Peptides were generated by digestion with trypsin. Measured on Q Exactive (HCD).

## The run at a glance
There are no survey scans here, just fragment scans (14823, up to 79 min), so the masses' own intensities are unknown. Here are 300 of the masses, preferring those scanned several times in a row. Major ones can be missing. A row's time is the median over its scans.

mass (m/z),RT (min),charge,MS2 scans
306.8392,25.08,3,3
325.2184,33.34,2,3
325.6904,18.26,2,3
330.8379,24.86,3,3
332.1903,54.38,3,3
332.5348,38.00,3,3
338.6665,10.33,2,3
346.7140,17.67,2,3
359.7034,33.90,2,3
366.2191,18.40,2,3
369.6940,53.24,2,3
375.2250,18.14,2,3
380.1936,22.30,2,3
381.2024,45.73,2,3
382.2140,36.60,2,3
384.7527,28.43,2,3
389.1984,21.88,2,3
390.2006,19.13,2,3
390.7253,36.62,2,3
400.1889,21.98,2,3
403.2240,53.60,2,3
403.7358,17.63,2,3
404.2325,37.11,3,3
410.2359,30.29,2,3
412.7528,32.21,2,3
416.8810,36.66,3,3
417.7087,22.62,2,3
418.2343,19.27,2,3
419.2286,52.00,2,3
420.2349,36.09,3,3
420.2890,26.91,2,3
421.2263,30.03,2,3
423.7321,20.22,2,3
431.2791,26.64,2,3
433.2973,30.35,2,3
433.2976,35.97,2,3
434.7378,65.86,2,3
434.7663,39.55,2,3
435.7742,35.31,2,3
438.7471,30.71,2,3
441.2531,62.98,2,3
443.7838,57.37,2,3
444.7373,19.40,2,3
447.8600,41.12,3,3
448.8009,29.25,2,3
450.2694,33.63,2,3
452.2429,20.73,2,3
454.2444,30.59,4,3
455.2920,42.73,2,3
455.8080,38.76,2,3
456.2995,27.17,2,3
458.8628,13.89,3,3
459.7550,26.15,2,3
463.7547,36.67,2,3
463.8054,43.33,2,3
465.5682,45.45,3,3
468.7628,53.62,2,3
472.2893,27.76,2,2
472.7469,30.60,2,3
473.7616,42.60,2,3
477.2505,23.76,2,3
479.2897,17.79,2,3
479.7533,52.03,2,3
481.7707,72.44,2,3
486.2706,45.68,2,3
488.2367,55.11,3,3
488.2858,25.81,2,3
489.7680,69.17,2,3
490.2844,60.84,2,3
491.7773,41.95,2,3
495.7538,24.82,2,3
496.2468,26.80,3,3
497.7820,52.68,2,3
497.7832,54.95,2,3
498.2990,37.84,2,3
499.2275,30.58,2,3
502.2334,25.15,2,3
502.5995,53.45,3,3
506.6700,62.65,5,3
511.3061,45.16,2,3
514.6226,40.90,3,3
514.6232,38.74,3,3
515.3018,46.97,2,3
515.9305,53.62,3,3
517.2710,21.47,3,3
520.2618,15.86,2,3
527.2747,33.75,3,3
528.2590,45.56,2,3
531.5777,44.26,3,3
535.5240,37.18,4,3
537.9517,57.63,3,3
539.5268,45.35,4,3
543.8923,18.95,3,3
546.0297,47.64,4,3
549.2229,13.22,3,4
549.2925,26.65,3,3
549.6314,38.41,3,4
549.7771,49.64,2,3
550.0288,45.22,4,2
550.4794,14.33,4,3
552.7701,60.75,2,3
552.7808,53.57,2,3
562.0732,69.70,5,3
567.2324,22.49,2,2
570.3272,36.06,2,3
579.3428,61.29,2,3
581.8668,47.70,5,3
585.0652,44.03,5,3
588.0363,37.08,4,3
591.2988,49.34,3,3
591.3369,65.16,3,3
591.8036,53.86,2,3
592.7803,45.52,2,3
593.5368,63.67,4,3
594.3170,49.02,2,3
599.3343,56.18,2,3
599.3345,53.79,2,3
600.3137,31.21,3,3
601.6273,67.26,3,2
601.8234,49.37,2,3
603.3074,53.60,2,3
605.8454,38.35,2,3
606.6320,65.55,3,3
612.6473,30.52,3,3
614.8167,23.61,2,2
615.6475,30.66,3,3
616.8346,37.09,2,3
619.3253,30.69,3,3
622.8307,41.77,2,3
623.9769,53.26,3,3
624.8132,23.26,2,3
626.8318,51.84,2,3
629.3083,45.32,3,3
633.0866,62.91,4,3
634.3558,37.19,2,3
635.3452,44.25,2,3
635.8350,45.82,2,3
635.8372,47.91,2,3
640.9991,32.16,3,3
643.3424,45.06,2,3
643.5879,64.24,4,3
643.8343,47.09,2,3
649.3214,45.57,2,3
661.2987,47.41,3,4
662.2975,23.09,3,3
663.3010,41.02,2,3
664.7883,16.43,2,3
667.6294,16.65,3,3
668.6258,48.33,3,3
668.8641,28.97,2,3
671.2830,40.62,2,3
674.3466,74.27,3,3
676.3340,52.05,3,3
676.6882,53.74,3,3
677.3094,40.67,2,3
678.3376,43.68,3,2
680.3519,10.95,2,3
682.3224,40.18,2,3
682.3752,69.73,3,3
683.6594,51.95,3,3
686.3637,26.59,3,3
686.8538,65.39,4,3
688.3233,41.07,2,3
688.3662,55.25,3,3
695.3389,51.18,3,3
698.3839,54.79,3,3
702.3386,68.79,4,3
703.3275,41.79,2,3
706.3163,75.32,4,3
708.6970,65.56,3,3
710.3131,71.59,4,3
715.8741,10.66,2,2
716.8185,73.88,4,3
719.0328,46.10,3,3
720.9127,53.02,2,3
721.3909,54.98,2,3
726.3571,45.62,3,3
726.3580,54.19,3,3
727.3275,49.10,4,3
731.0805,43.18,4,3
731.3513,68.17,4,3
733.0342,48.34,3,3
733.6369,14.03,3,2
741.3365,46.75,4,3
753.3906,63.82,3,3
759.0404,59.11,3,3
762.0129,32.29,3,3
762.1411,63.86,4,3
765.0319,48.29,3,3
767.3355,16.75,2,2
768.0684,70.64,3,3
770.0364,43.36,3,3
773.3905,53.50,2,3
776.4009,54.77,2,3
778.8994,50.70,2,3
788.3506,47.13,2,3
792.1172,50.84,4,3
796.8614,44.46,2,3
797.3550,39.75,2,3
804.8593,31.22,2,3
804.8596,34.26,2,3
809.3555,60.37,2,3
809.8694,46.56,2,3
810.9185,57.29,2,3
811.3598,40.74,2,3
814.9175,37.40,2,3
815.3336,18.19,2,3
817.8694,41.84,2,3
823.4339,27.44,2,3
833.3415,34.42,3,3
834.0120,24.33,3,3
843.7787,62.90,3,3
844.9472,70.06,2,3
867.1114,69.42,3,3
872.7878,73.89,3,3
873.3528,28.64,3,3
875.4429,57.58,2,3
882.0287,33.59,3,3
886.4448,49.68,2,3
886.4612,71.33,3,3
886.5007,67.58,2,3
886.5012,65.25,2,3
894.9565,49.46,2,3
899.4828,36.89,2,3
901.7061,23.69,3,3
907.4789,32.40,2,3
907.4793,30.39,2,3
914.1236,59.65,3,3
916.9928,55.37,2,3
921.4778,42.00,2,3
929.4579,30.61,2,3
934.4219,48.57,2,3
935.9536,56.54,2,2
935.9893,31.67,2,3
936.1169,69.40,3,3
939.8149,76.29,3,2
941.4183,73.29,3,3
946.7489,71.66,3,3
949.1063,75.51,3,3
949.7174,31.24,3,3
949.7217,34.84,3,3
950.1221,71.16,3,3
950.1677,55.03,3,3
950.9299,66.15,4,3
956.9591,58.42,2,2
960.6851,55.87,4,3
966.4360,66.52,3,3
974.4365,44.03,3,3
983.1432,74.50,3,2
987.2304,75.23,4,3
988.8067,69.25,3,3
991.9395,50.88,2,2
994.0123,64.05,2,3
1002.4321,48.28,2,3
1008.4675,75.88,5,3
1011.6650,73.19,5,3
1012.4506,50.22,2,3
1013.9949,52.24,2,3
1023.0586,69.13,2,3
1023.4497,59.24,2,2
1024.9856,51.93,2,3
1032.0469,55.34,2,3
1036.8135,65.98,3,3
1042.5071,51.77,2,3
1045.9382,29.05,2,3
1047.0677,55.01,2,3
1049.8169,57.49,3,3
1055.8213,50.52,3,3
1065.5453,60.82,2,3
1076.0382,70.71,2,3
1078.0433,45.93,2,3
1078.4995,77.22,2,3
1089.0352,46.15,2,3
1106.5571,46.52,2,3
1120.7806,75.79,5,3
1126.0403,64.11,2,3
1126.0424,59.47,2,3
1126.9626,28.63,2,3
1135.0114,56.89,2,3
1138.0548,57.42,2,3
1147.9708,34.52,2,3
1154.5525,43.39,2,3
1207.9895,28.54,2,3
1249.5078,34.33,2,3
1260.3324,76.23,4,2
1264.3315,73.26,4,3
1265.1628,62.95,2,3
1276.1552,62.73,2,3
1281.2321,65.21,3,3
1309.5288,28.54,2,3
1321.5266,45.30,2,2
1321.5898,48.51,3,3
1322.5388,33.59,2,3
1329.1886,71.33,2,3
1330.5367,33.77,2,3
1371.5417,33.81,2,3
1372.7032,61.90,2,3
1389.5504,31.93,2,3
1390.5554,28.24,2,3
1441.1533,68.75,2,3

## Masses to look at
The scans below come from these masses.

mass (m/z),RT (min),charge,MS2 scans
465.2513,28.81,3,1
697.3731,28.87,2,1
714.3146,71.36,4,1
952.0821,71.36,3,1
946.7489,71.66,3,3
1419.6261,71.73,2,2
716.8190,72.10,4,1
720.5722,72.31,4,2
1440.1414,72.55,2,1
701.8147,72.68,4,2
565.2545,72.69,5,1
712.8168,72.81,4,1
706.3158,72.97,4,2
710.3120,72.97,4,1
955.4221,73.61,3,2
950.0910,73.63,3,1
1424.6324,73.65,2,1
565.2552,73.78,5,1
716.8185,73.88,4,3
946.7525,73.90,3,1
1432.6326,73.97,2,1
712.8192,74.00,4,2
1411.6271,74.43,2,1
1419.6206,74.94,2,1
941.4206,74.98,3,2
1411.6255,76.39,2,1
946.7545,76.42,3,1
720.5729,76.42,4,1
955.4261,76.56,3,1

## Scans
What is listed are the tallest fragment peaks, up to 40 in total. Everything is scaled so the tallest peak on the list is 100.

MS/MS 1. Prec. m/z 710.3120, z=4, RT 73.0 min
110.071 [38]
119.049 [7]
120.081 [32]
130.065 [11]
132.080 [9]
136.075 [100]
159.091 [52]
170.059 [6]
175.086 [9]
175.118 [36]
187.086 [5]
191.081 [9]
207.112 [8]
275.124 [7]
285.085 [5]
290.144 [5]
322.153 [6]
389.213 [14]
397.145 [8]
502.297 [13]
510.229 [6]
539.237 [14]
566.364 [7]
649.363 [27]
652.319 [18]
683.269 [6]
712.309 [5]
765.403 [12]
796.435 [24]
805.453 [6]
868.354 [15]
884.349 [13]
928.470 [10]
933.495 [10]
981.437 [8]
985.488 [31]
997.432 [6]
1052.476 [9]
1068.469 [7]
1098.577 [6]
What each peak is: 110.071 = imm H | 120.081 = imm F | 136.075 = imm Y | 159.091 = imm W | 175.118 = y1 | 290.144 = y2 | 389.213 = y3 | 397.145 = internal HSGD | 502.297 = y4 | 649.363 = y5 | 796.435 = y6 | 884.349 = b8 | 933.495 = y7 | 997.432 = b9 | 1068.469 = b10
Best candidate: DGW(ox)LHSGDIAYWDEDEHFFIVDR
Posterior probability: 25%
Competing matches: DGWLH(ox)SGDIAYWDEDEHFFIVDR 15%; DGWLH(ox)SGDLAYWDEDEHFFIVDR 15%; DGWLHSGDIAYW(ox)DEDEHFFIVDR 15%; something else 30%

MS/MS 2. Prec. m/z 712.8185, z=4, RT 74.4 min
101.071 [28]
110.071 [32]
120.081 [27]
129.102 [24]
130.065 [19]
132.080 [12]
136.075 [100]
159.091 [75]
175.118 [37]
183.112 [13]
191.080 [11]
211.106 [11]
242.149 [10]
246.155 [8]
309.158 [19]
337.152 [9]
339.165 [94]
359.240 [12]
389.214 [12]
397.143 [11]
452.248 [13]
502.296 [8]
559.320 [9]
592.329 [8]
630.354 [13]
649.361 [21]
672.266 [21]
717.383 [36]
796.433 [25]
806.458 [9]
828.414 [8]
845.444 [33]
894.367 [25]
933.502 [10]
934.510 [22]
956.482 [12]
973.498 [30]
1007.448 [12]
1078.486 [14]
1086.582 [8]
What each peak is: 110.071 = imm H | 120.081 = imm F | 136.075 = imm Y | 159.091 = imm W | 175.118 = y1 | 389.214 = y3 | 397.143 = internal HSGD | 502.296 = y4 | 649.361 = y5 | 796.433 = y6 | 894.367 = b8 | 933.502 = y7 | 1007.448 = b9 | 1078.486 = b10
Best candidate: (+26)-DGWLHSGDIAYWDEDEHFFIVDR
Posterior probability: 15%
Competing matches: (+26)-DGWLHSGDLAYWDEDEHFFIVDR 15%; something else 70%

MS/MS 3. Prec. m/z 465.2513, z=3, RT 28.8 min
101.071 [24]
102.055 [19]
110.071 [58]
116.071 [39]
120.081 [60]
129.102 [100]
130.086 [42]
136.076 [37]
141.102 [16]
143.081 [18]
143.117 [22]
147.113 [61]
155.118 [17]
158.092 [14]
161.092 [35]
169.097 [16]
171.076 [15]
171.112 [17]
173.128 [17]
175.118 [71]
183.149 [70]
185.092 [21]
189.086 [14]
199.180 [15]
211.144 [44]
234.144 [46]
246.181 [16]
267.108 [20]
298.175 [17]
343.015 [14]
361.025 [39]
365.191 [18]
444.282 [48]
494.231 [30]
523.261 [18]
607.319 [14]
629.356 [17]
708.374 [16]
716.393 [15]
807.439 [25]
What each peak is: 102.055 = imm E | 110.071 = imm H | 129.102 = y1-18 | 130.086 = y1-17 | 147.113 = y1 | 234.144 = y2 | 298.175 = internal PLS | 365.191 = b3 | 444.282 = y4 | 494.231 = b4 | 607.319 = b5 | 629.356 = y7 | 716.393 = y8
Best candidate: NLHEIASGGAPLSK
Posterior probability: 99%

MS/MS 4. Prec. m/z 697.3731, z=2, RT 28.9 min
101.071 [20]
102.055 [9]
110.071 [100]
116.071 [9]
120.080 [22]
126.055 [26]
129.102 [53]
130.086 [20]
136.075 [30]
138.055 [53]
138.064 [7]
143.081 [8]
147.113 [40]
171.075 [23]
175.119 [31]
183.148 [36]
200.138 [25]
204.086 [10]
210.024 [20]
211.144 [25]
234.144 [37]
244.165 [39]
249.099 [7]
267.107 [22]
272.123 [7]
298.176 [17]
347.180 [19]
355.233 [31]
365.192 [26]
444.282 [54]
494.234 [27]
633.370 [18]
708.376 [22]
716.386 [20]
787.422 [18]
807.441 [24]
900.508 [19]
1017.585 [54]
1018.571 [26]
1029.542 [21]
Same neutral mass as scan 3, in a different charge state and at about the same time. The peaks in common include scan 3's b3, b4, y1, y2, y4 and y8.
What each peak is: 102.055 = imm E | 110.071 = imm H | 129.102 = y1-18 | 130.086 = y1-17 | 147.113 = y1 | 200.138 = a2 | 234.144 = y2 | 298.176 = internal PLS | 347.180 = b3-18 | 365.192 = b3 | 444.282 = y4 | 494.234 = b4 | 716.386 = y8 | 787.422 = y9 | 900.508 = y10 | 1029.542 = y11
Best candidate: NLHEIASGGAPLSK
Posterior probability: 99%

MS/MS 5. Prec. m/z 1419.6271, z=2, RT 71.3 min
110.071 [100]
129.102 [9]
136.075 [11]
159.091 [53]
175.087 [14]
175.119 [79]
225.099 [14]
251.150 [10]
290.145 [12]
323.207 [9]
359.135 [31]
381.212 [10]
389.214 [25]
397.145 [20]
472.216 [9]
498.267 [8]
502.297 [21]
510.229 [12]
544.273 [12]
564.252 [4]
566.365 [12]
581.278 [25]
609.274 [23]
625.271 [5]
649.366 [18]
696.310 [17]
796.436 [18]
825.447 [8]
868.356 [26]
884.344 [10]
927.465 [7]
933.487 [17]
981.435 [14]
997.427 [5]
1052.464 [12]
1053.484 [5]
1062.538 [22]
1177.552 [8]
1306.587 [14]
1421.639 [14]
What each peak is: 110.071 = imm H | 136.075 = imm Y | 159.091 = imm W | 175.119 = y1 | 225.099 = internal HS | 251.150 = internal LH | 290.145 = y2 | 359.135 = b3 | 389.214 = y3 | 397.145 = internal HSGD | 472.216 = b4 | 502.297 = y4 | 581.278 = a5 | 609.274 = b5 | 649.366 = y5 | 696.310 = b6 | 796.436 = y6 | 868.356 = b8 | 933.487 = y7 | 981.435 = b9 | 1052.464 = b10 | 1062.538 = y8 | 1177.552 = y9 | 1306.587 = y10 | 1421.639 = y11
Best candidate: DGWLHSGDIAYW(ox)DEDEHFFIVDR
Posterior probability: 35%
Competing matches: DGWLHSGDLAYW(ox)DEDEHFFIVDR 35%; something else 30%

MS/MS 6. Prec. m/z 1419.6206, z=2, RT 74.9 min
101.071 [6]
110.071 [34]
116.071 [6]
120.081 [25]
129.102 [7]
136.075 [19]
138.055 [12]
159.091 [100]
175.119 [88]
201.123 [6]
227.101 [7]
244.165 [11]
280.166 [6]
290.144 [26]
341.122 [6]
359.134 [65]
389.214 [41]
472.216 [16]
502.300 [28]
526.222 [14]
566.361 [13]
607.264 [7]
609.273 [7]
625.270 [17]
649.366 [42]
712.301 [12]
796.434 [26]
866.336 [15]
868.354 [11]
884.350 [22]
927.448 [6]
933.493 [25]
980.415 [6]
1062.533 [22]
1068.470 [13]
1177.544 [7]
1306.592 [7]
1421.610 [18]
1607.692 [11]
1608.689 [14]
What each peak is: 110.071 = imm H | 120.081 = imm F | 136.075 = imm Y | 159.091 = imm W | 175.119 = y1 | 290.144 = y2 | 341.122 = b3-18 | 359.134 = b3 | 389.214 = y3 | 472.216 = b4 | 502.300 = y4 | 607.264 = b5-18 | 625.270 = b5 | 649.366 = y5 | 712.301 = b6 | 796.434 = y6 | 866.336 = b8-18 | 884.350 = b8 | 933.493 = y7 | 1062.533 = y8 | 1068.470 = b10 | 1177.544 = y9 | 1306.592 = y10 | 1421.610 = y11 | 1607.692 = y12 | 1608.689 = y12 13C
Best candidate: DGWLH(ox)SGDIAYWDEDEHFFIVDR
Posterior probability: 35%
Competing matches: DGWLH(ox)SGDLAYWDEDEHFFIVDR 35%; something else 30%

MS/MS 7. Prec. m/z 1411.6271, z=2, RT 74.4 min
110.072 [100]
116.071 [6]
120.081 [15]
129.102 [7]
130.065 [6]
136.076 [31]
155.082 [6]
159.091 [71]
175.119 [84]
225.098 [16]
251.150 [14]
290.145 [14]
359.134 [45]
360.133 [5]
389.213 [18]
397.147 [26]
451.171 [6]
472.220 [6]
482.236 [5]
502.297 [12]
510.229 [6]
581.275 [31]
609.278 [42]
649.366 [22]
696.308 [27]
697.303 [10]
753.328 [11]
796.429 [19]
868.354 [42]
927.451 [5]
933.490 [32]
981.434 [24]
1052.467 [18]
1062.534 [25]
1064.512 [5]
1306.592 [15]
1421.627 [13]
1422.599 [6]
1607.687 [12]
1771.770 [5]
What each peak is: 110.072 = imm H | 120.081 = imm F | 136.076 = imm Y | 159.091 = imm W | 175.119 = y1 | 225.098 = internal HS | 251.150 = internal LH | 290.145 = y2 | 359.134 = b3 | 389.213 = y3 | 397.147 = internal HSGD | 472.220 = b4 | 502.297 = y4 | 609.278 = b5 | 649.366 = y5 | 696.308 = b6 | 753.328 = b7 | 796.429 = y6 | 868.354 = b8 | 933.490 = y7 | 981.434 = b9 | 1052.467 = b10 | 1062.534 = y8 | 1306.592 = y10 | 1421.627 = y11
Best candidate: DGWLHSGDIAYWDEDEHFFIVDR
Posterior probability: 50%
Competing matches: DGWLHSGDLAYWDEDEHFFIVDR 50%

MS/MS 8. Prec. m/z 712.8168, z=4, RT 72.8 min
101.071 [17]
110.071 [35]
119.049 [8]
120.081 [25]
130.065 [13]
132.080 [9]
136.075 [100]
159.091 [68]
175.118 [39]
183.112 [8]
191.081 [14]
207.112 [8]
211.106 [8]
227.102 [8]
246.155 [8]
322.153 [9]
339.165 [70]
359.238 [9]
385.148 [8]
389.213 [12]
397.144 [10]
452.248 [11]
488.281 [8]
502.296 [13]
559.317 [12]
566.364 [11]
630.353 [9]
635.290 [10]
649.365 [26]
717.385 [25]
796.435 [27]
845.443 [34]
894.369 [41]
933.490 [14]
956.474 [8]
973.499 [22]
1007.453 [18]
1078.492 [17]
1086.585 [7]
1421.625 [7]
What each peak is: 110.071 = imm H | 120.081 = imm F | 136.075 = imm Y | 159.091 = imm W | 175.118 = y1 | 385.148 = b3 | 389.213 = y3 | 397.144 = internal HSGD | 502.296 = y4 | 635.290 = b5 | 649.365 = y5 | 796.435 = y6 | 894.369 = b8 | 933.490 = y7 | 1007.453 = b9 | 1078.492 = b10 | 1421.625 = y11
Best candidate: (+26)-DGWLHSGDIAYWDEDEHFFIVDR
Posterior probability: 40%
Competing matches: (+26)-DGWLHSGDLAYWDEDEHFFIVDR 40%; something else 20%

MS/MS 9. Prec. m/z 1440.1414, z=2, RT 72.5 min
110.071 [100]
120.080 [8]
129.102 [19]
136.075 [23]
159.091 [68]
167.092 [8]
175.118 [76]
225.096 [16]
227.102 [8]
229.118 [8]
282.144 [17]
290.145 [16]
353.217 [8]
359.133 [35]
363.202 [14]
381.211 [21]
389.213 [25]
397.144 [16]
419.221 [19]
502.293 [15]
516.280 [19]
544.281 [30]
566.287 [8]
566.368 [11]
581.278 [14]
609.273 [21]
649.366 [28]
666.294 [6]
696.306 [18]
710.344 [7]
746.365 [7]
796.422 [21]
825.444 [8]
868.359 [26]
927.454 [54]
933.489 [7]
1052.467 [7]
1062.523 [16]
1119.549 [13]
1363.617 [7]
What each peak is: 110.071 = imm H | 120.080 = imm F | 136.075 = imm Y | 159.091 = imm W | 175.118 = y1 | 225.096 = internal HS | 229.118 = internal DI | 290.145 = y2 | 359.133 = b3 | 389.213 = y3 | 397.144 = internal HSGD | 502.293 = y4 | 581.278 = a5 | 609.273 = b5 | 649.366 = y5 | 696.306 = b6 | 796.422 = y6 | 868.359 = b8 | 933.489 = y7 | 1052.467 = b10 | 1119.549 = y8 | 1363.617 = y10
Best candidate: DGWLHSGDIAYWDEDE(cam)HFFIVDR
Posterior probability: 20%
Competing matches: DGWLHSGDIAYWDED(cam)EHFFIVDR 20%; DGWLHSGDLAYWDED(cam)EHFFIVDR 20%; DGWLHSGDIAYWDE(cam)DEHFFIVDR 10%; something else 30%

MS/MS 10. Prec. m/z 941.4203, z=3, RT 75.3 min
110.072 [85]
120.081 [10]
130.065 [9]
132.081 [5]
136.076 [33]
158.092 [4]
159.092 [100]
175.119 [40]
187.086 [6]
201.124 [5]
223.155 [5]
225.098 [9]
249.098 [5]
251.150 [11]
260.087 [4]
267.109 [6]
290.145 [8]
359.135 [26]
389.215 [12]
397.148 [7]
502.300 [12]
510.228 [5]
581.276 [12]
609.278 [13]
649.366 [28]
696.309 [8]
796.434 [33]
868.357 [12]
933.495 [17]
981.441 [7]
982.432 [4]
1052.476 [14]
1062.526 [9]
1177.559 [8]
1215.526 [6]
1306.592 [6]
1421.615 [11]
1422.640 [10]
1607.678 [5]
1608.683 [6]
What each peak is: 110.072 = imm H | 120.081 = imm F | 136.076 = imm Y | 158.092 = y1-17 | 159.092 = imm W | 175.119 = y1 | 223.155 = internal LH-28 | 225.098 = internal HS | 249.098 = internal EH-18 | 251.150 = internal LH | 260.087 = internal SGD | 267.109 = internal EH | 290.145 = y2 | 359.135 = b3 | 389.215 = y3 | 397.148 = internal HSGD | 502.300 = y4 | 609.278 = b5 | 649.366 = y5 | 696.309 = b6 | 796.434 = y6 | 868.357 = b8 | 933.495 = y7 | 981.441 = b9 | 1052.476 = b10 | 1062.526 = y8 | 1177.559 = y9 | 1306.592 = y10 | 1421.615 = y11
Best candidate: DGWLHSGDIAYWDEDEHFFIVDR
Posterior probability: 50%
Competing matches: DGWLHSGDLAYWDEDEHFFIVDR 50%

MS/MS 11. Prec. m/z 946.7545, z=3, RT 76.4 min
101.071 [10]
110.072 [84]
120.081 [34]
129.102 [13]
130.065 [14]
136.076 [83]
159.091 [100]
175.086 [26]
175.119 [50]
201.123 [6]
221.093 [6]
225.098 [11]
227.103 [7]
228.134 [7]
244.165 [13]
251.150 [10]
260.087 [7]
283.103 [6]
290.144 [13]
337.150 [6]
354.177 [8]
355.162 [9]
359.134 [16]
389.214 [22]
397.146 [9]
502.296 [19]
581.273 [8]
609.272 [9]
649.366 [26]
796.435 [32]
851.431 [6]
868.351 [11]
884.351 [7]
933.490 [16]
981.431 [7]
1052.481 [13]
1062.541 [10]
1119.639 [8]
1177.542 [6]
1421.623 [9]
What each peak is: none
Best candidate: unidentified

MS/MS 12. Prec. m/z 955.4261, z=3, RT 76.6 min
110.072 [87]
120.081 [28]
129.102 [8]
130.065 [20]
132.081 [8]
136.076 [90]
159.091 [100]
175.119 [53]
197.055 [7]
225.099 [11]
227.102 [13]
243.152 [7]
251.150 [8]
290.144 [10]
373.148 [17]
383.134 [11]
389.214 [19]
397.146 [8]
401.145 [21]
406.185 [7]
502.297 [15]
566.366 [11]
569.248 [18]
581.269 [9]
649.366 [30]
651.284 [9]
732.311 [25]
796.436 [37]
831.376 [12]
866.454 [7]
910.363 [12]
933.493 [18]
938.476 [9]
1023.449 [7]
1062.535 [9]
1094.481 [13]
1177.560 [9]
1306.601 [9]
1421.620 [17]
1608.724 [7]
What each peak is: 110.072 = imm H | 120.081 = imm F | 136.076 = imm Y | 159.091 = imm W | 175.119 = y1 | 197.055 = b2-18 | 225.099 = internal HS | 251.150 = internal LH | 290.144 = y2 | 373.148 = a3 | 383.134 = b3-18 | 389.214 = y3 | 397.146 = internal HSGD | 401.145 = b3 | 502.297 = y4 | 649.366 = y5 | 651.284 = b5 | 796.436 = y6 | 910.363 = b8 | 933.493 = y7 | 1023.449 = b9 | 1062.535 = y8 | 1094.481 = b10 | 1177.560 = y9 | 1306.601 = y10 | 1421.620 = y11
Best candidate: (ac)-DGWLHSGDIAYWDEDEHFFIVDR
Posterior probability: 40%
Competing matches: (ac)-DGWLHSGDLAYWDEDEHFFIVDR 40%; something else 20%

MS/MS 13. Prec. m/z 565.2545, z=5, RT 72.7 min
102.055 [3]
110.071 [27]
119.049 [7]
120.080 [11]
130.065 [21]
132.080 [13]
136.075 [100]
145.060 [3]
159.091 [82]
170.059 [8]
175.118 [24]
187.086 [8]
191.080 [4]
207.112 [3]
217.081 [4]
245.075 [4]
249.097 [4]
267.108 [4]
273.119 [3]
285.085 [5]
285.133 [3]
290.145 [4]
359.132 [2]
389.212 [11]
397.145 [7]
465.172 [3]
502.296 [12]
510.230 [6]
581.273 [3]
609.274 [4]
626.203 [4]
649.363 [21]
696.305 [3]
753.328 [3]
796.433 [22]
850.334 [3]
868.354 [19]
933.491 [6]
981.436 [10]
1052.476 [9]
What each peak is: 102.055 = imm E | 110.071 = imm H | 120.080 = imm F | 136.075 = imm Y | 145.060 = a2 | 159.091 = imm W | 175.118 = y1 | 217.081 = internal DE-28 | 245.075 = internal DE | 249.097 = internal EH-18 | 267.108 = internal EH | 273.119 = y2-17 | 285.133 = internal HF | 290.145 = y2 | 359.132 = b3 | 389.212 = y3 | 397.145 = internal HSGD | 465.172 = internal YWD | 502.296 = y4 | 609.274 = b5 | 649.363 = y5 | 696.305 = b6 | 753.328 = b7 | 796.433 = y6 | 868.354 = b8 | 933.491 = y7 | 981.436 = b9 | 1052.476 = b10
Best candidate: DGWLHSGDIAYWDEDEHFFIVDR
Posterior probability: 50%
Competing matches: DGWLHSGDLAYWDEDEHFFIVDR 50%

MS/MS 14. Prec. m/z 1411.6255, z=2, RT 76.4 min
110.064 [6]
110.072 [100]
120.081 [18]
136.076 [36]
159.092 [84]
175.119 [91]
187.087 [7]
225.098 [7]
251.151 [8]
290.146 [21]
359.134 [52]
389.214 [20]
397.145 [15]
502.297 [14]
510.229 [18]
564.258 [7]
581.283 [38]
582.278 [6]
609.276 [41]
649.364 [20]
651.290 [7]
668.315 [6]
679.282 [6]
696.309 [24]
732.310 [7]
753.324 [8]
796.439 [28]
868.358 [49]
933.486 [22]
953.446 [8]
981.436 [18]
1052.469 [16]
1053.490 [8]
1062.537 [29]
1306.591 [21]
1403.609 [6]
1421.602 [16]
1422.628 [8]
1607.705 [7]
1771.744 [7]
What each peak is: 110.072 = imm H | 120.081 = imm F | 136.076 = imm Y | 159.092 = imm W | 175.119 = y1 | 225.098 = internal HS | 251.151 = internal LH | 290.146 = y2 | 359.134 = b3 | 389.214 = y3 | 397.145 = internal HSGD | 502.297 = y4 | 581.283 = a5 | 609.276 = b5 | 649.364 = y5 | 668.315 = a6 | 696.309 = b6 | 753.324 = b7 | 796.439 = y6 | 868.358 = b8 | 933.486 = y7 | 953.446 = a9 | 981.436 = b9 | 1052.469 = b10 | 1062.537 = y8 | 1306.591 = y10 | 1403.609 = y11-18 | 1607.705 = y12
Best candidate: DGWLHSGDIAYWDEDEHFFIVDR
Posterior probability: 50%
Competing matches: DGWLHSGDLAYWDEDEHFFIVDR 50%

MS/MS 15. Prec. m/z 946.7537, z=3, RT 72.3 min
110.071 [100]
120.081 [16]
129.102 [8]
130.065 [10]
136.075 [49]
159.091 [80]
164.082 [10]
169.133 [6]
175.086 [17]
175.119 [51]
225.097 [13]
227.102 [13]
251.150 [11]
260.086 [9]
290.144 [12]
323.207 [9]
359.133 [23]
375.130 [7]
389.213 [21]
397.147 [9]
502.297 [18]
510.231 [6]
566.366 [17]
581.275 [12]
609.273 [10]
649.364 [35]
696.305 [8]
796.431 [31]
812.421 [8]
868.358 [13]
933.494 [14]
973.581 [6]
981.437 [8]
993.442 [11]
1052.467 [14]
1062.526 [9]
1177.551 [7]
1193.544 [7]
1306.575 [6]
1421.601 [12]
What each peak is: none
Best candidate: not identified

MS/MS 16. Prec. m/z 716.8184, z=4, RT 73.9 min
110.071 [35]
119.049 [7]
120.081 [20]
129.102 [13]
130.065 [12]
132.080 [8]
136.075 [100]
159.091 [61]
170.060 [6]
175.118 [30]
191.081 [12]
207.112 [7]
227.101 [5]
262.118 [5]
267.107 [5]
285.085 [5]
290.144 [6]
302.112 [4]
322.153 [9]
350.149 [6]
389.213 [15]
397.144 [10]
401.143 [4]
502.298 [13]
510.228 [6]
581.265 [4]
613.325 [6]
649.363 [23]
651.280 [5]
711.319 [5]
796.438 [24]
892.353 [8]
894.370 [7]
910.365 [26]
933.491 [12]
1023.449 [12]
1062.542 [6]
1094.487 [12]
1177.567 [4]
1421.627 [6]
What each peak is: 110.071 = imm H | 120.081 = imm F | 136.075 = imm Y | 159.091 = imm W | 175.118 = y1 | 267.107 = internal EH | 290.144 = y2 | 302.112 = internal WD | 322.153 = internal YW-28 | 350.149 = internal YW | 389.213 = y3 | 397.144 = internal HSGD | 401.143 = b3 | 502.298 = y4 | 649.363 = y5 | 651.280 = b5 | 711.319 = y11(2+) | 796.438 = y6 | 892.353 = b8-18 | 910.365 = b8 | 933.491 = y7 | 1023.449 = b9 | 1062.542 = y8 | 1094.487 = b10 | 1177.567 = y9 | 1421.627 = y11
Best candidate: (ac)-DGWLHSGDIAYWDEDEHFFIVDR
Posterior probability: 45%
Competing matches: (ac)-DGWLHSGDLAYWDEDEHFFIVDR 45%; something else 10%

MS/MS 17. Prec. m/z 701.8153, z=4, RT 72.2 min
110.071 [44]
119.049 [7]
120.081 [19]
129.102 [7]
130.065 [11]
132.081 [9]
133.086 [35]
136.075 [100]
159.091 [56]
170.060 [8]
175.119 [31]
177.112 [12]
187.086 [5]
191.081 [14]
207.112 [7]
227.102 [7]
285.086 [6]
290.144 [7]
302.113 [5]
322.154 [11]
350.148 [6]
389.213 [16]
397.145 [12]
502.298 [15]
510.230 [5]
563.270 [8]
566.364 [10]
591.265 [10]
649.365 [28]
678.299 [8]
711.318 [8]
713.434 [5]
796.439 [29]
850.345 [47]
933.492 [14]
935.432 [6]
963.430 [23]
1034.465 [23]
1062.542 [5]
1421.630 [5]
What each peak is: 110.071 = imm H | 120.081 = imm F | 136.075 = imm Y | 159.091 = imm W | 175.119 = y1 | 290.144 = y2 | 302.113 = internal WD | 322.154 = internal YW-28 | 350.148 = internal YW | 389.213 = y3 | 397.145 = internal HSGD | 502.298 = y4 | 563.270 = a5 | 591.265 = b5 | 649.365 = y5 | 678.299 = b6 | 711.318 = y11(2+) | 796.439 = y6 | 850.345 = b8 | 933.492 = y7 | 935.432 = a9 | 963.430 = b9 | 1034.465 = b10 | 1062.542 = y8 | 1421.630 = y11
Best candidate: D(-h2o)GWLHSGDIAYWDEDEHFFIVDR
Posterior probability: 35%
Competing matches: D(-h2o)GWLHSGDLAYWDEDEHFFIVDR 35%; DGWLHSGD(-h2o)IAYWDEDEHFFIVDR 5%; something else 25%

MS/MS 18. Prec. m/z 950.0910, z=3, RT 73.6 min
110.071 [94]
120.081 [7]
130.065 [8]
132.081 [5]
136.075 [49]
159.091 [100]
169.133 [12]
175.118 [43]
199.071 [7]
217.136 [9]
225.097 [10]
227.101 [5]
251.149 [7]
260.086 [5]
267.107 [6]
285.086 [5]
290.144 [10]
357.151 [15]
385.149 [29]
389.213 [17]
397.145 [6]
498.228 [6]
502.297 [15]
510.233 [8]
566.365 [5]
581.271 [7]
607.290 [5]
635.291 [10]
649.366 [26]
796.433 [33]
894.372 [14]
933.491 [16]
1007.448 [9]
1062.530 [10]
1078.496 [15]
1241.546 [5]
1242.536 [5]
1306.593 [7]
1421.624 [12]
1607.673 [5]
What each peak is: 110.071 = imm H | 120.081 = imm F | 136.075 = imm Y | 159.091 = imm W | 175.118 = y1 | 199.071 = b2 | 225.097 = internal HS | 251.149 = internal LH | 260.086 = internal SGD | 267.107 = internal EH | 290.144 = y2 | 357.151 = a3 | 385.149 = b3 | 389.213 = y3 | 397.145 = internal HSGD | 498.228 = b4 | 502.297 = y4 | 635.291 = b5 | 649.366 = y5 | 796.433 = y6 | 894.372 = b8 | 933.491 = y7 | 1007.448 = b9 | 1062.530 = y8 | 1078.496 = b10 | 1241.546 = b11 | 1306.593 = y10 | 1421.624 = y11
Best candidate: (+26)-DGWLHSGDIAYWDEDEHFFIVDR
Posterior probability: 45%
Competing matches: (+26)-DGWLHSGDLAYWDEDEHFFIVDR 45%; something else 10%

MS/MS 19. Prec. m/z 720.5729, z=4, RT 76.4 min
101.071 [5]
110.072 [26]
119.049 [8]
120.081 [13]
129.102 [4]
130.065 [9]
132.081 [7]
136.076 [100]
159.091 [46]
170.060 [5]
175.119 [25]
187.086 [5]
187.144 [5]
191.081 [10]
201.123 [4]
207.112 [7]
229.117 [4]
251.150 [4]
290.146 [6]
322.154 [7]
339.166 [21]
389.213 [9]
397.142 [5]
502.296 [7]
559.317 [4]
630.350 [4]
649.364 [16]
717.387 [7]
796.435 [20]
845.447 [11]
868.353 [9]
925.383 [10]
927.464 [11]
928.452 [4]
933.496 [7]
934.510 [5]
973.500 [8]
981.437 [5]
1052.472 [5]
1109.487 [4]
What each peak is: 110.072 = imm H | 120.081 = imm F | 136.076 = imm Y | 159.091 = imm W | 175.119 = y1 | 201.123 = internal DI-28 | 229.117 = internal DI | 251.150 = internal LH | 290.146 = y2 | 389.213 = y3 | 502.296 = y4 | 649.364 = y5 | 796.435 = y6 | 868.353 = b8 | 933.496 = y7 | 981.437 = b9 | 1052.472 = b10
Best candidate: DGWLHSGDIAYWDED(cam)EHFFIVDR
Posterior probability: 10%
Competing matches: DGWLHSGDIAYWD(cam)EDEHFFIVDR 10%; DGWLHSGDIAYWDEDE(cam)HFFIVDR 5%; DGWLHSGDIAYWDE(cam)DEHFFIVDR 5%; something else 70%

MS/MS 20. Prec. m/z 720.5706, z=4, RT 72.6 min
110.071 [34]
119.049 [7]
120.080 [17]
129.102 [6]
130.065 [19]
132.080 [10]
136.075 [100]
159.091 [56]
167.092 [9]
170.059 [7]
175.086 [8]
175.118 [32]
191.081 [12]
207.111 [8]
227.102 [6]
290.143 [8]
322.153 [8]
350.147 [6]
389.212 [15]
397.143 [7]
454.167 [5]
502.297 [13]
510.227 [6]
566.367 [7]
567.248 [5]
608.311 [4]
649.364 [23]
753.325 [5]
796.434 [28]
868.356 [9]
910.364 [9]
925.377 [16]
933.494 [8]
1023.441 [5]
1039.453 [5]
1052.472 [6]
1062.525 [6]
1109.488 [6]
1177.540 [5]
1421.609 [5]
What each peak is: 110.071 = imm H | 120.080 = imm F | 136.075 = imm Y | 159.091 = imm W | 175.118 = y1 | 290.143 = y2 | 322.153 = internal YW-28 | 350.147 = internal YW | 389.212 = y3 | 397.143 = internal HSGD | 502.297 = y4 | 649.364 = y5 | 753.325 = b6 | 796.434 = y6 | 925.377 = b8 | 933.494 = y7 | 1062.525 = y8 | 1109.488 = b10 | 1421.609 = y11
Best candidate: (cam)-DGWLHSGDIAYWDEDEHFFIVDR
Posterior probability: 20%
Competing matches: (cam)-DGWLHSGDLAYWDEDEHFFIVDR 20%; DGWLHSGD(cam)IAYWDEDEHFFIVDR 10%; DGWLH(cam)SGDIAYWDEDEHFFIVDR 5%; something else 45%

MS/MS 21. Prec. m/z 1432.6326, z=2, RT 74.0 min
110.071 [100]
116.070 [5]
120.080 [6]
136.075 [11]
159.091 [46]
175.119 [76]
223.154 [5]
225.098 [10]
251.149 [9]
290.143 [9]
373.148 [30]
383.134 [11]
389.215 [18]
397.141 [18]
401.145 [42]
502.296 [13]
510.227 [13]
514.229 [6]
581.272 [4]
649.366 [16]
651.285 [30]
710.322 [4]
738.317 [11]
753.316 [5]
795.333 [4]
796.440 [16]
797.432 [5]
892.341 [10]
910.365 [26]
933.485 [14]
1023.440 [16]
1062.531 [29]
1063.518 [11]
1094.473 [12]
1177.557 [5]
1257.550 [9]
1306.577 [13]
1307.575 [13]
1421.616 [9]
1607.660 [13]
What each peak is: 110.071 = imm H | 120.080 = imm F | 136.075 = imm Y | 159.091 = imm W | 175.119 = y1 | 223.154 = internal LH-28 | 225.098 = internal HS | 251.149 = internal LH | 290.143 = y2 | 373.148 = a3 | 383.134 = b3-18 | 389.215 = y3 | 401.145 = b3 | 502.296 = y4 | 514.229 = b4 | 649.366 = y5 | 651.285 = b5 | 710.322 = a6 | 738.317 = b6 | 795.333 = b7 | 796.440 = y6 | 892.341 = b8-18 | 910.365 = b8 | 933.485 = y7 | 1023.440 = b9 | 1062.531 = y8 | 1094.473 = b10 | 1177.557 = y9 | 1257.550 = b11 | 1421.616 = y11
Best candidate: (ac)-DGWLHSGDIAYWDEDEHFFIVDR
Posterior probability: 40%
Competing matches: (ac)-DGWLHSGDLAYWDEDEHFFIVDR 40%; something else 20%

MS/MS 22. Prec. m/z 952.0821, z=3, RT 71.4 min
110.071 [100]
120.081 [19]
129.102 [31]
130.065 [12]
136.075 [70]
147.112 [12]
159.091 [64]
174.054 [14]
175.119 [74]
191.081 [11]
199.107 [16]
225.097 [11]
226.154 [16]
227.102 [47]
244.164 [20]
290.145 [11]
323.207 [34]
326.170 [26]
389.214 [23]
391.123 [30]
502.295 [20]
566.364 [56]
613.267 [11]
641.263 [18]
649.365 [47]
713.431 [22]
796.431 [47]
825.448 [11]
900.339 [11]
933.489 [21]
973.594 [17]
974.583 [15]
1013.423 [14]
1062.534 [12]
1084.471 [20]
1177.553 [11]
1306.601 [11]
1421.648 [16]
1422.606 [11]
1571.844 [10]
What each peak is: 110.071 = imm H | 120.081 = imm F | 136.075 = imm Y | 159.091 = imm W | 175.119 = y1 | 225.097 = internal HS | 290.145 = y2 | 389.214 = y3 | 391.123 = b3 | 502.295 = y4 | 613.267 = a5 | 641.263 = b5 | 649.365 = y5 | 796.431 = y6 | 900.339 = b8 | 933.489 = y7 | 1013.423 = b9 | 1062.534 = y8 | 1084.471 = b10 | 1177.553 = y9 | 1306.601 = y10
Best candidate: DGW(diox)LHSGDIAYWDEDEHFFIVDR
Posterior probability: 45%
Competing matches: DGW(diox)LHSGDLAYWDEDEHFFIVDR 45%

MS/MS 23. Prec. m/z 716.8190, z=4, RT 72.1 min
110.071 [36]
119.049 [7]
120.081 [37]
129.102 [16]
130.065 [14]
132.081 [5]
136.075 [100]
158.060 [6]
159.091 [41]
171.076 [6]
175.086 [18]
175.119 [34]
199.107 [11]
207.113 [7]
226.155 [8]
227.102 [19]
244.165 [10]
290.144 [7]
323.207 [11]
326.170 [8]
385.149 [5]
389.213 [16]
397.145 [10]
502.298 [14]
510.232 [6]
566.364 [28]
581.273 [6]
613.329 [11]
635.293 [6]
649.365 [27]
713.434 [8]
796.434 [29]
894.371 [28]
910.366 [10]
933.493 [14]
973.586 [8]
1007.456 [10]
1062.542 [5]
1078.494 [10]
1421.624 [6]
What each peak is: 110.071 = imm H | 120.081 = imm F | 136.075 = imm Y | 159.091 = imm W | 175.119 = y1 | 290.144 = y2 | 389.213 = y3 | 397.145 = internal HSGD | 502.298 = y4 | 649.365 = y5 | 796.434 = y6 | 910.366 = b8 | 933.493 = y7 | 1062.542 = y8 | 1421.624 = y11
Best candidate: (ac)-DGWLHSGDIAYWDEDEHFFIVDR
Posterior probability: 15%
Competing matches: (ac)-DGWLHSGDLAYWDEDEHFFIVDR 15%; something else 70%

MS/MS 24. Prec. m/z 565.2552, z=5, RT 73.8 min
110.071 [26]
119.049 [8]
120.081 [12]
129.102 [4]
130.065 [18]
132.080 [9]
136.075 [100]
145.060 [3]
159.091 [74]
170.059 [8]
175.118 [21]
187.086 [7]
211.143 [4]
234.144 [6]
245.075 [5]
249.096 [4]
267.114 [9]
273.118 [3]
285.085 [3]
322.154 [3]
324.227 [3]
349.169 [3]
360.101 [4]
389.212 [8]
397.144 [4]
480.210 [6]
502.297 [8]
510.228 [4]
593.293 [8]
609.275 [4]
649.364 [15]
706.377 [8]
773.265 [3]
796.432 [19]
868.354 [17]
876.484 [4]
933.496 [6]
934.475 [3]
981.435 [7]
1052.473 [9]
What each peak is: 110.071 = imm H | 120.081 = imm F | 136.075 = imm Y | 145.060 = a2 | 159.091 = imm W | 175.118 = y1 | 245.075 = internal DE | 273.118 = y2-17 | 360.101 = internal DED | 389.212 = y3 | 397.144 = internal HSGD | 502.297 = y4 | 609.275 = b5 | 649.364 = y5 | 796.432 = y6 | 868.354 = b8 | 933.496 = y7 | 981.435 = b9 | 1052.473 = b10
Best candidate: DGWLHSGDIAYWDEDEHFFIVDR
Posterior probability: 45%
Competing matches: DGWLHSGDLAYWDEDEHFFIVDR 45%

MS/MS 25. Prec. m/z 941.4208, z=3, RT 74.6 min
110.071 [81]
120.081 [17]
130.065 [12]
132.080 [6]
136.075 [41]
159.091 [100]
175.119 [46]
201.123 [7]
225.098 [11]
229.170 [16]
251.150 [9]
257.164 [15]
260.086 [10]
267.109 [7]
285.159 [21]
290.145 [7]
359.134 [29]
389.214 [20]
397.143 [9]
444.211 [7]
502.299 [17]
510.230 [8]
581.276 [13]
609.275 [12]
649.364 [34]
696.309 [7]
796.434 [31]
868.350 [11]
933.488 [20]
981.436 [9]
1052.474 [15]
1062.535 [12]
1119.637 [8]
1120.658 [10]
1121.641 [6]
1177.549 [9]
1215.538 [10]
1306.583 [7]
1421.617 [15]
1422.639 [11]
What each peak is: 110.071 = imm H | 120.081 = imm F | 136.075 = imm Y | 159.091 = imm W | 175.119 = y1 | 225.098 = internal HS | 251.150 = internal LH | 260.086 = internal SGD | 267.109 = internal EH | 290.145 = y2 | 359.134 = b3 | 389.214 = y3 | 397.143 = internal HSGD | 502.299 = y4 | 609.275 = b5 | 649.364 = y5 | 696.309 = b6 | 796.434 = y6 | 868.350 = b8 | 933.488 = y7 | 981.436 = b9 | 1052.474 = b10 | 1062.535 = y8 | 1177.549 = y9 | 1215.538 = b11 | 1306.583 = y10 | 1421.617 = y11
Best candidate: DGWLHSGDIAYWDEDEHFFIVDR
Posterior probability: 50%
Competing matches: DGWLHSGDLAYWDEDEHFFIVDR 50%

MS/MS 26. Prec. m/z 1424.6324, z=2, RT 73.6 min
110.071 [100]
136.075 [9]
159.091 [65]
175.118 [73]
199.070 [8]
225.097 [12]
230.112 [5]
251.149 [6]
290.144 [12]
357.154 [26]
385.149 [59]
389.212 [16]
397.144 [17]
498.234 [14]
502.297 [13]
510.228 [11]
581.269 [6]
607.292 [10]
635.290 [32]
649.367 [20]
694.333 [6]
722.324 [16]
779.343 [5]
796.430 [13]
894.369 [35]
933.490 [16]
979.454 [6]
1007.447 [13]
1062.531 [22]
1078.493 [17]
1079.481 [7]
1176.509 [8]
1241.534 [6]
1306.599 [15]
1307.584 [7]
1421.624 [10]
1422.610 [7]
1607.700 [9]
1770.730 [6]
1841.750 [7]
What each peak is: 110.071 = imm H | 136.075 = imm Y | 159.091 = imm W | 175.118 = y1 | 199.070 = b2 | 225.097 = internal HS | 251.149 = internal LH | 290.144 = y2 | 357.154 = a3 | 385.149 = b3 | 389.212 = y3 | 397.144 = internal HSGD | 498.234 = b4 | 502.297 = y4 | 607.292 = a5 | 635.290 = b5 | 649.367 = y5 | 722.324 = b6 | 779.343 = b7 | 796.430 = y6 | 894.369 = b8 | 933.490 = y7 | 979.454 = a9 | 1007.447 = b9 | 1062.531 = y8 | 1078.493 = b10 | 1306.599 = y10 | 1421.624 = y11 | 1607.700 = y12
Best candidate: (+26)-DGWLHSGDIAYWDEDEHFFIVDR
Posterior probability: 45%
Competing matches: (+26)-DGWLHSGDLAYWDEDEHFFIVDR 45%

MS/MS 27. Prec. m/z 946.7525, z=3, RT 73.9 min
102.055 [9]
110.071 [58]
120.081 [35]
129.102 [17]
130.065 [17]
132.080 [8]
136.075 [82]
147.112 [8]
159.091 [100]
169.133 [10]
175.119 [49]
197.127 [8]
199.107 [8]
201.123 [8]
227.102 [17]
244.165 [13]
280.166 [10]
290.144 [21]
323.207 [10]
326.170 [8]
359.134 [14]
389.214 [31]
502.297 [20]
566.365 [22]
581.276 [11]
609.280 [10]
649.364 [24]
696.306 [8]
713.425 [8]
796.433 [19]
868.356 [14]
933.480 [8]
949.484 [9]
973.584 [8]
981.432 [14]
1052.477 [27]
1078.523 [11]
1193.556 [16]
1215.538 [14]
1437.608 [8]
What each peak is: 102.055 = imm E | 110.071 = imm H | 120.081 = imm F | 136.075 = imm Y | 159.091 = imm W | 175.119 = y1 | 290.144 = y2 | 359.134 = b3 | 389.214 = y3 | 502.297 = y4 | 609.280 = b5 | 649.364 = y5 | 696.306 = b6 | 796.433 = y6 | 868.356 = b8 | 949.484 = y7 | 981.432 = b9 | 1052.477 = b10 | 1078.523 = y8 | 1193.556 = y9 | 1215.538 = b11
Best candidate: DGWLHSGDIAYWDEDEH(ox)FFIVDR
Posterior probability: 35%
Competing matches: DGWLHSGDLAYWDEDEH(ox)FFIVDR 35%; something else 30%

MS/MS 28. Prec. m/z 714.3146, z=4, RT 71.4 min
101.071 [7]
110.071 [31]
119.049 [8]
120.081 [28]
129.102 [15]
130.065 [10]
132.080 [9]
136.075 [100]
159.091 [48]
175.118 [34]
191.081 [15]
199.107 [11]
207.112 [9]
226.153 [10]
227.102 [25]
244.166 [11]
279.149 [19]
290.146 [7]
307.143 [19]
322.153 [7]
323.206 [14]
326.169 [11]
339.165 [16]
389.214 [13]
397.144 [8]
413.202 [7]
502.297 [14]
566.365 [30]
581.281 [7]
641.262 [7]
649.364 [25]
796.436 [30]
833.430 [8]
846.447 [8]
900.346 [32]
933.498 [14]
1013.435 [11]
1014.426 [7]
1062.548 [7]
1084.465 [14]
What each peak is: 110.071 = imm H | 120.081 = imm F | 136.075 = imm Y | 159.091 = imm W | 175.118 = y1 | 290.146 = y2 | 389.214 = y3 | 397.144 = internal HSGD | 502.297 = y4 | 641.262 = b5 | 649.364 = y5 | 796.436 = y6 | 900.346 = b8 | 933.498 = y7 | 1013.435 = b9 | 1062.548 = y8 | 1084.465 = b10
Best candidate: DGW(diox)LHSGDIAYWDEDEHFFIVDR
Posterior probability: 40%
Competing matches: DGW(diox)LHSGDLAYWDEDEHFFIVDR 40%; something else 20%

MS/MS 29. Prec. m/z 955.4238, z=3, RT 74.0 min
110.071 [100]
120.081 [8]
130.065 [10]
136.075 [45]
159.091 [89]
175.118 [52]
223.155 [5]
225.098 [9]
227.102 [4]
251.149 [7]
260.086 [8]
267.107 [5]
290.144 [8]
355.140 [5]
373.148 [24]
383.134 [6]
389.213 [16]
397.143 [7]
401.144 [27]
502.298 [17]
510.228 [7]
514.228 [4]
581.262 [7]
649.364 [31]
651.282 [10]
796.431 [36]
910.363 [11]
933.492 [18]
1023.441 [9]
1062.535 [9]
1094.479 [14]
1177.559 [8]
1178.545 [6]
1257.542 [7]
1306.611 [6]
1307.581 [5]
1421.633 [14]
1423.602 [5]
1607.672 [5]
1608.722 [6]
What each peak is: 110.071 = imm H | 120.081 = imm F | 136.075 = imm Y | 159.091 = imm W | 175.118 = y1 | 223.155 = internal LH-28 | 225.098 = internal HS | 251.149 = internal LH | 260.086 = internal SGD | 267.107 = internal EH | 290.144 = y2 | 373.148 = a3 | 383.134 = b3-18 | 389.213 = y3 | 397.143 = internal HSGD | 401.144 = b3 | 502.298 = y4 | 514.228 = b4 | 649.364 = y5 | 651.282 = b5 | 796.431 = y6 | 910.363 = b8 | 933.492 = y7 | 1023.441 = b9 | 1062.535 = y8 | 1094.479 = b10 | 1177.559 = y9 | 1257.542 = b11 | 1306.611 = y10 | 1421.633 = y11
Best candidate: (ac)-DGWLHSGDIAYWDEDEHFFIVDR
Posterior probability: 40%
Competing matches: (ac)-DGWLHSGDLAYWDEDEHFFIVDR 40%; something else 20%

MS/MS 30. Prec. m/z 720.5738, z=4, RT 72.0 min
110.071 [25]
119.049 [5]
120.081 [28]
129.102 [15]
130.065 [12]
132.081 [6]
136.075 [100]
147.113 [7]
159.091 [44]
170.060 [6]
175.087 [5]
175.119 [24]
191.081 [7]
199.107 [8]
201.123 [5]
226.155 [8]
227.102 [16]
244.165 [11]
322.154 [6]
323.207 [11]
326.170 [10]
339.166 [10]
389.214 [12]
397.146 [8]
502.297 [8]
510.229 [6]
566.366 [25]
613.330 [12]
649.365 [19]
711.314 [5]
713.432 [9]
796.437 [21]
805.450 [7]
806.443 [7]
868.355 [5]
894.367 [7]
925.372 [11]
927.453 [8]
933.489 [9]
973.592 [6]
What each peak is: none
Best candidate: not identified

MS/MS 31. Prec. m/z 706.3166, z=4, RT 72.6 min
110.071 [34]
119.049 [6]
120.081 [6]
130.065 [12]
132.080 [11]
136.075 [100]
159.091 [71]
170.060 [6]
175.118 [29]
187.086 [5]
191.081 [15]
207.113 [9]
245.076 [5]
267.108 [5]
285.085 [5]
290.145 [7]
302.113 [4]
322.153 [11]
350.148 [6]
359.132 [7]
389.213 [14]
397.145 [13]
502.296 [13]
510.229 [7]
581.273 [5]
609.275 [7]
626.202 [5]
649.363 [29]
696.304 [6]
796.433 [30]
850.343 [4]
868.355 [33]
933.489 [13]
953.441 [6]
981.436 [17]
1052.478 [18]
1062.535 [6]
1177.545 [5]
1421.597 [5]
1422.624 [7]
What each peak is: 110.071 = imm H | 120.081 = imm F | 136.075 = imm Y | 159.091 = imm W | 175.118 = y1 | 245.076 = internal DE | 267.108 = internal EH | 290.145 = y2 | 302.113 = internal WD | 322.153 = internal YW-28 | 350.148 = internal YW | 359.132 = b3 | 389.213 = y3 | 397.145 = internal HSGD | 502.296 = y4 | 609.275 = b5 | 649.363 = y5 | 696.304 = b6 | 796.433 = y6 | 850.343 = b8-18 | 868.355 = b8 | 933.489 = y7 | 953.441 = a9 | 981.436 = b9 | 1052.478 = b10 | 1062.535 = y8
Best candidate: DGWLHSGDIAYWDEDEHFFIVDR
Posterior probability: 50%
Competing matches: DGWLHSGDLAYWDEDEHFFIVDR 50%

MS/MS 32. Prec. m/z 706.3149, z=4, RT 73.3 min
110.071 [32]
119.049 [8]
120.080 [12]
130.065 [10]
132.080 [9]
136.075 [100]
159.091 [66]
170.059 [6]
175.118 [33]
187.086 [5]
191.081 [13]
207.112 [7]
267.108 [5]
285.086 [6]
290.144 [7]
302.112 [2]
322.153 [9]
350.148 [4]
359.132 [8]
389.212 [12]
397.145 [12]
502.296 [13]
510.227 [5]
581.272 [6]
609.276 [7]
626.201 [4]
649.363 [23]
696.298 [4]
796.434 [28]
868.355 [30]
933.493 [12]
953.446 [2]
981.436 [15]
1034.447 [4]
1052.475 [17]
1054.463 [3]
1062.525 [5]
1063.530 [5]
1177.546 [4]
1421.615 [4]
What each peak is: 110.071 = imm H | 120.080 = imm F | 136.075 = imm Y | 159.091 = imm W | 175.118 = y1 | 267.108 = internal EH | 290.144 = y2 | 302.112 = internal WD | 322.153 = internal YW-28 | 350.148 = internal YW | 359.132 = b3 | 389.212 = y3 | 397.145 = internal HSGD | 502.296 = y4 | 609.276 = b5 | 649.363 = y5 | 696.298 = b6 | 796.434 = y6 | 868.355 = b8 | 933.493 = y7 | 953.446 = a9 | 981.436 = b9 | 1052.475 = b10 | 1062.525 = y8 | 1063.530 = y8 13C | 1177.546 = y9 | 1421.615 = y11
Best candidate: DGWLHSGDIAYWDEDEHFFIVDR
Posterior probability: 50%
Competing matches: DGWLHSGDLAYWDEDEHFFIVDR 50%

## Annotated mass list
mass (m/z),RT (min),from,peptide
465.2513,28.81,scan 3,NLHEIASGGAPLSK
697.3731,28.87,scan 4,NLHEIASGGAPLSK
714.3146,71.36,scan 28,DGW(diox)LHSGDIAYWDEDEHFFIVDR (I or L uncertain)
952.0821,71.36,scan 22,DGW(diox)LHSGDIAYWDEDEHFFIVDR (I or L uncertain)
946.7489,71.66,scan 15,unknown
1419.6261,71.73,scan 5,DGWLHSGDIAYW(ox)DEDEHFFIVDR (only a guess)
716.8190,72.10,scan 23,(ac)-DGWLHSGDIAYWDEDEHFFIVDR (only a guess)
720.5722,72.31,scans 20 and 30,(cam)-DGWLHSGDIAYWDEDEHFFIVDR (only a guess)
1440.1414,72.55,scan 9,DGWLHSGDIAYWDEDE(cam)HFFIVDR (only a guess)
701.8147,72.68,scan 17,D(-h2o)GWLHSGDIAYWDEDEHFFIVDR (only a guess)
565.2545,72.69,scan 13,DGWLHSGDIAYWDEDEHFFIVDR (I or L uncertain)
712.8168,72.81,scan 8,(+26)-DGWLHSGDIAYWDEDEHFFIVDR (I or L uncertain)
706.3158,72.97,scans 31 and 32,DGWLHSGDIAYWDEDEHFFIVDR (I or L uncertain)
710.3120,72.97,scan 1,DGW(ox)LHSGDIAYWDEDEHFFIVDR (only a guess)
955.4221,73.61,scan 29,(ac)-DGWLHSGDIAYWDEDEHFFIVDR (I or L uncertain)
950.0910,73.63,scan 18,(+26)-DGWLHSGDIAYWDEDEHFFIVDR (I or L uncertain)
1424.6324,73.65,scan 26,(+26)-DGWLHSGDIAYWDEDEHFFIVDR (I or L uncertain)
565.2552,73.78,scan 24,DGWLHSGDIAYWDEDEHFFIVDR (I or L uncertain)
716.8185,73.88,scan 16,(ac)-DGWLHSGDIAYWDEDEHFFIVDR (I or L uncertain)
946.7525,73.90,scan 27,DGWLHSGDIAYWDEDEH(ox)FFIVDR (only a guess)
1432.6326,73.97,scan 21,(ac)-DGWLHSGDIAYWDEDEHFFIVDR (I or L uncertain)
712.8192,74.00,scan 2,(+26)-DGWLHSGDIAYWDEDEHFFIVDR (only a guess)
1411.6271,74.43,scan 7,DGWLHSGDIAYWDEDEHFFIVDR (I or L uncertain)
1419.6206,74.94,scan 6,DGWLH(ox)SGDIAYWDEDEHFFIVDR (only a guess)
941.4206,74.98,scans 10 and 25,DGWLHSGDIAYWDEDEHFFIVDR (I or L uncertain)
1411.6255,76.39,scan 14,DGWLHSGDIAYWDEDEHFFIVDR (I or L uncertain)
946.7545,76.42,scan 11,unknown
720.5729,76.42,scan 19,DGWLHSGDIAYWDED(cam)EHFFIVDR (only a guess)
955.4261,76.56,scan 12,(ac)-DGWLHSGDIAYWDEDEHFFIVDR (I or L uncertain)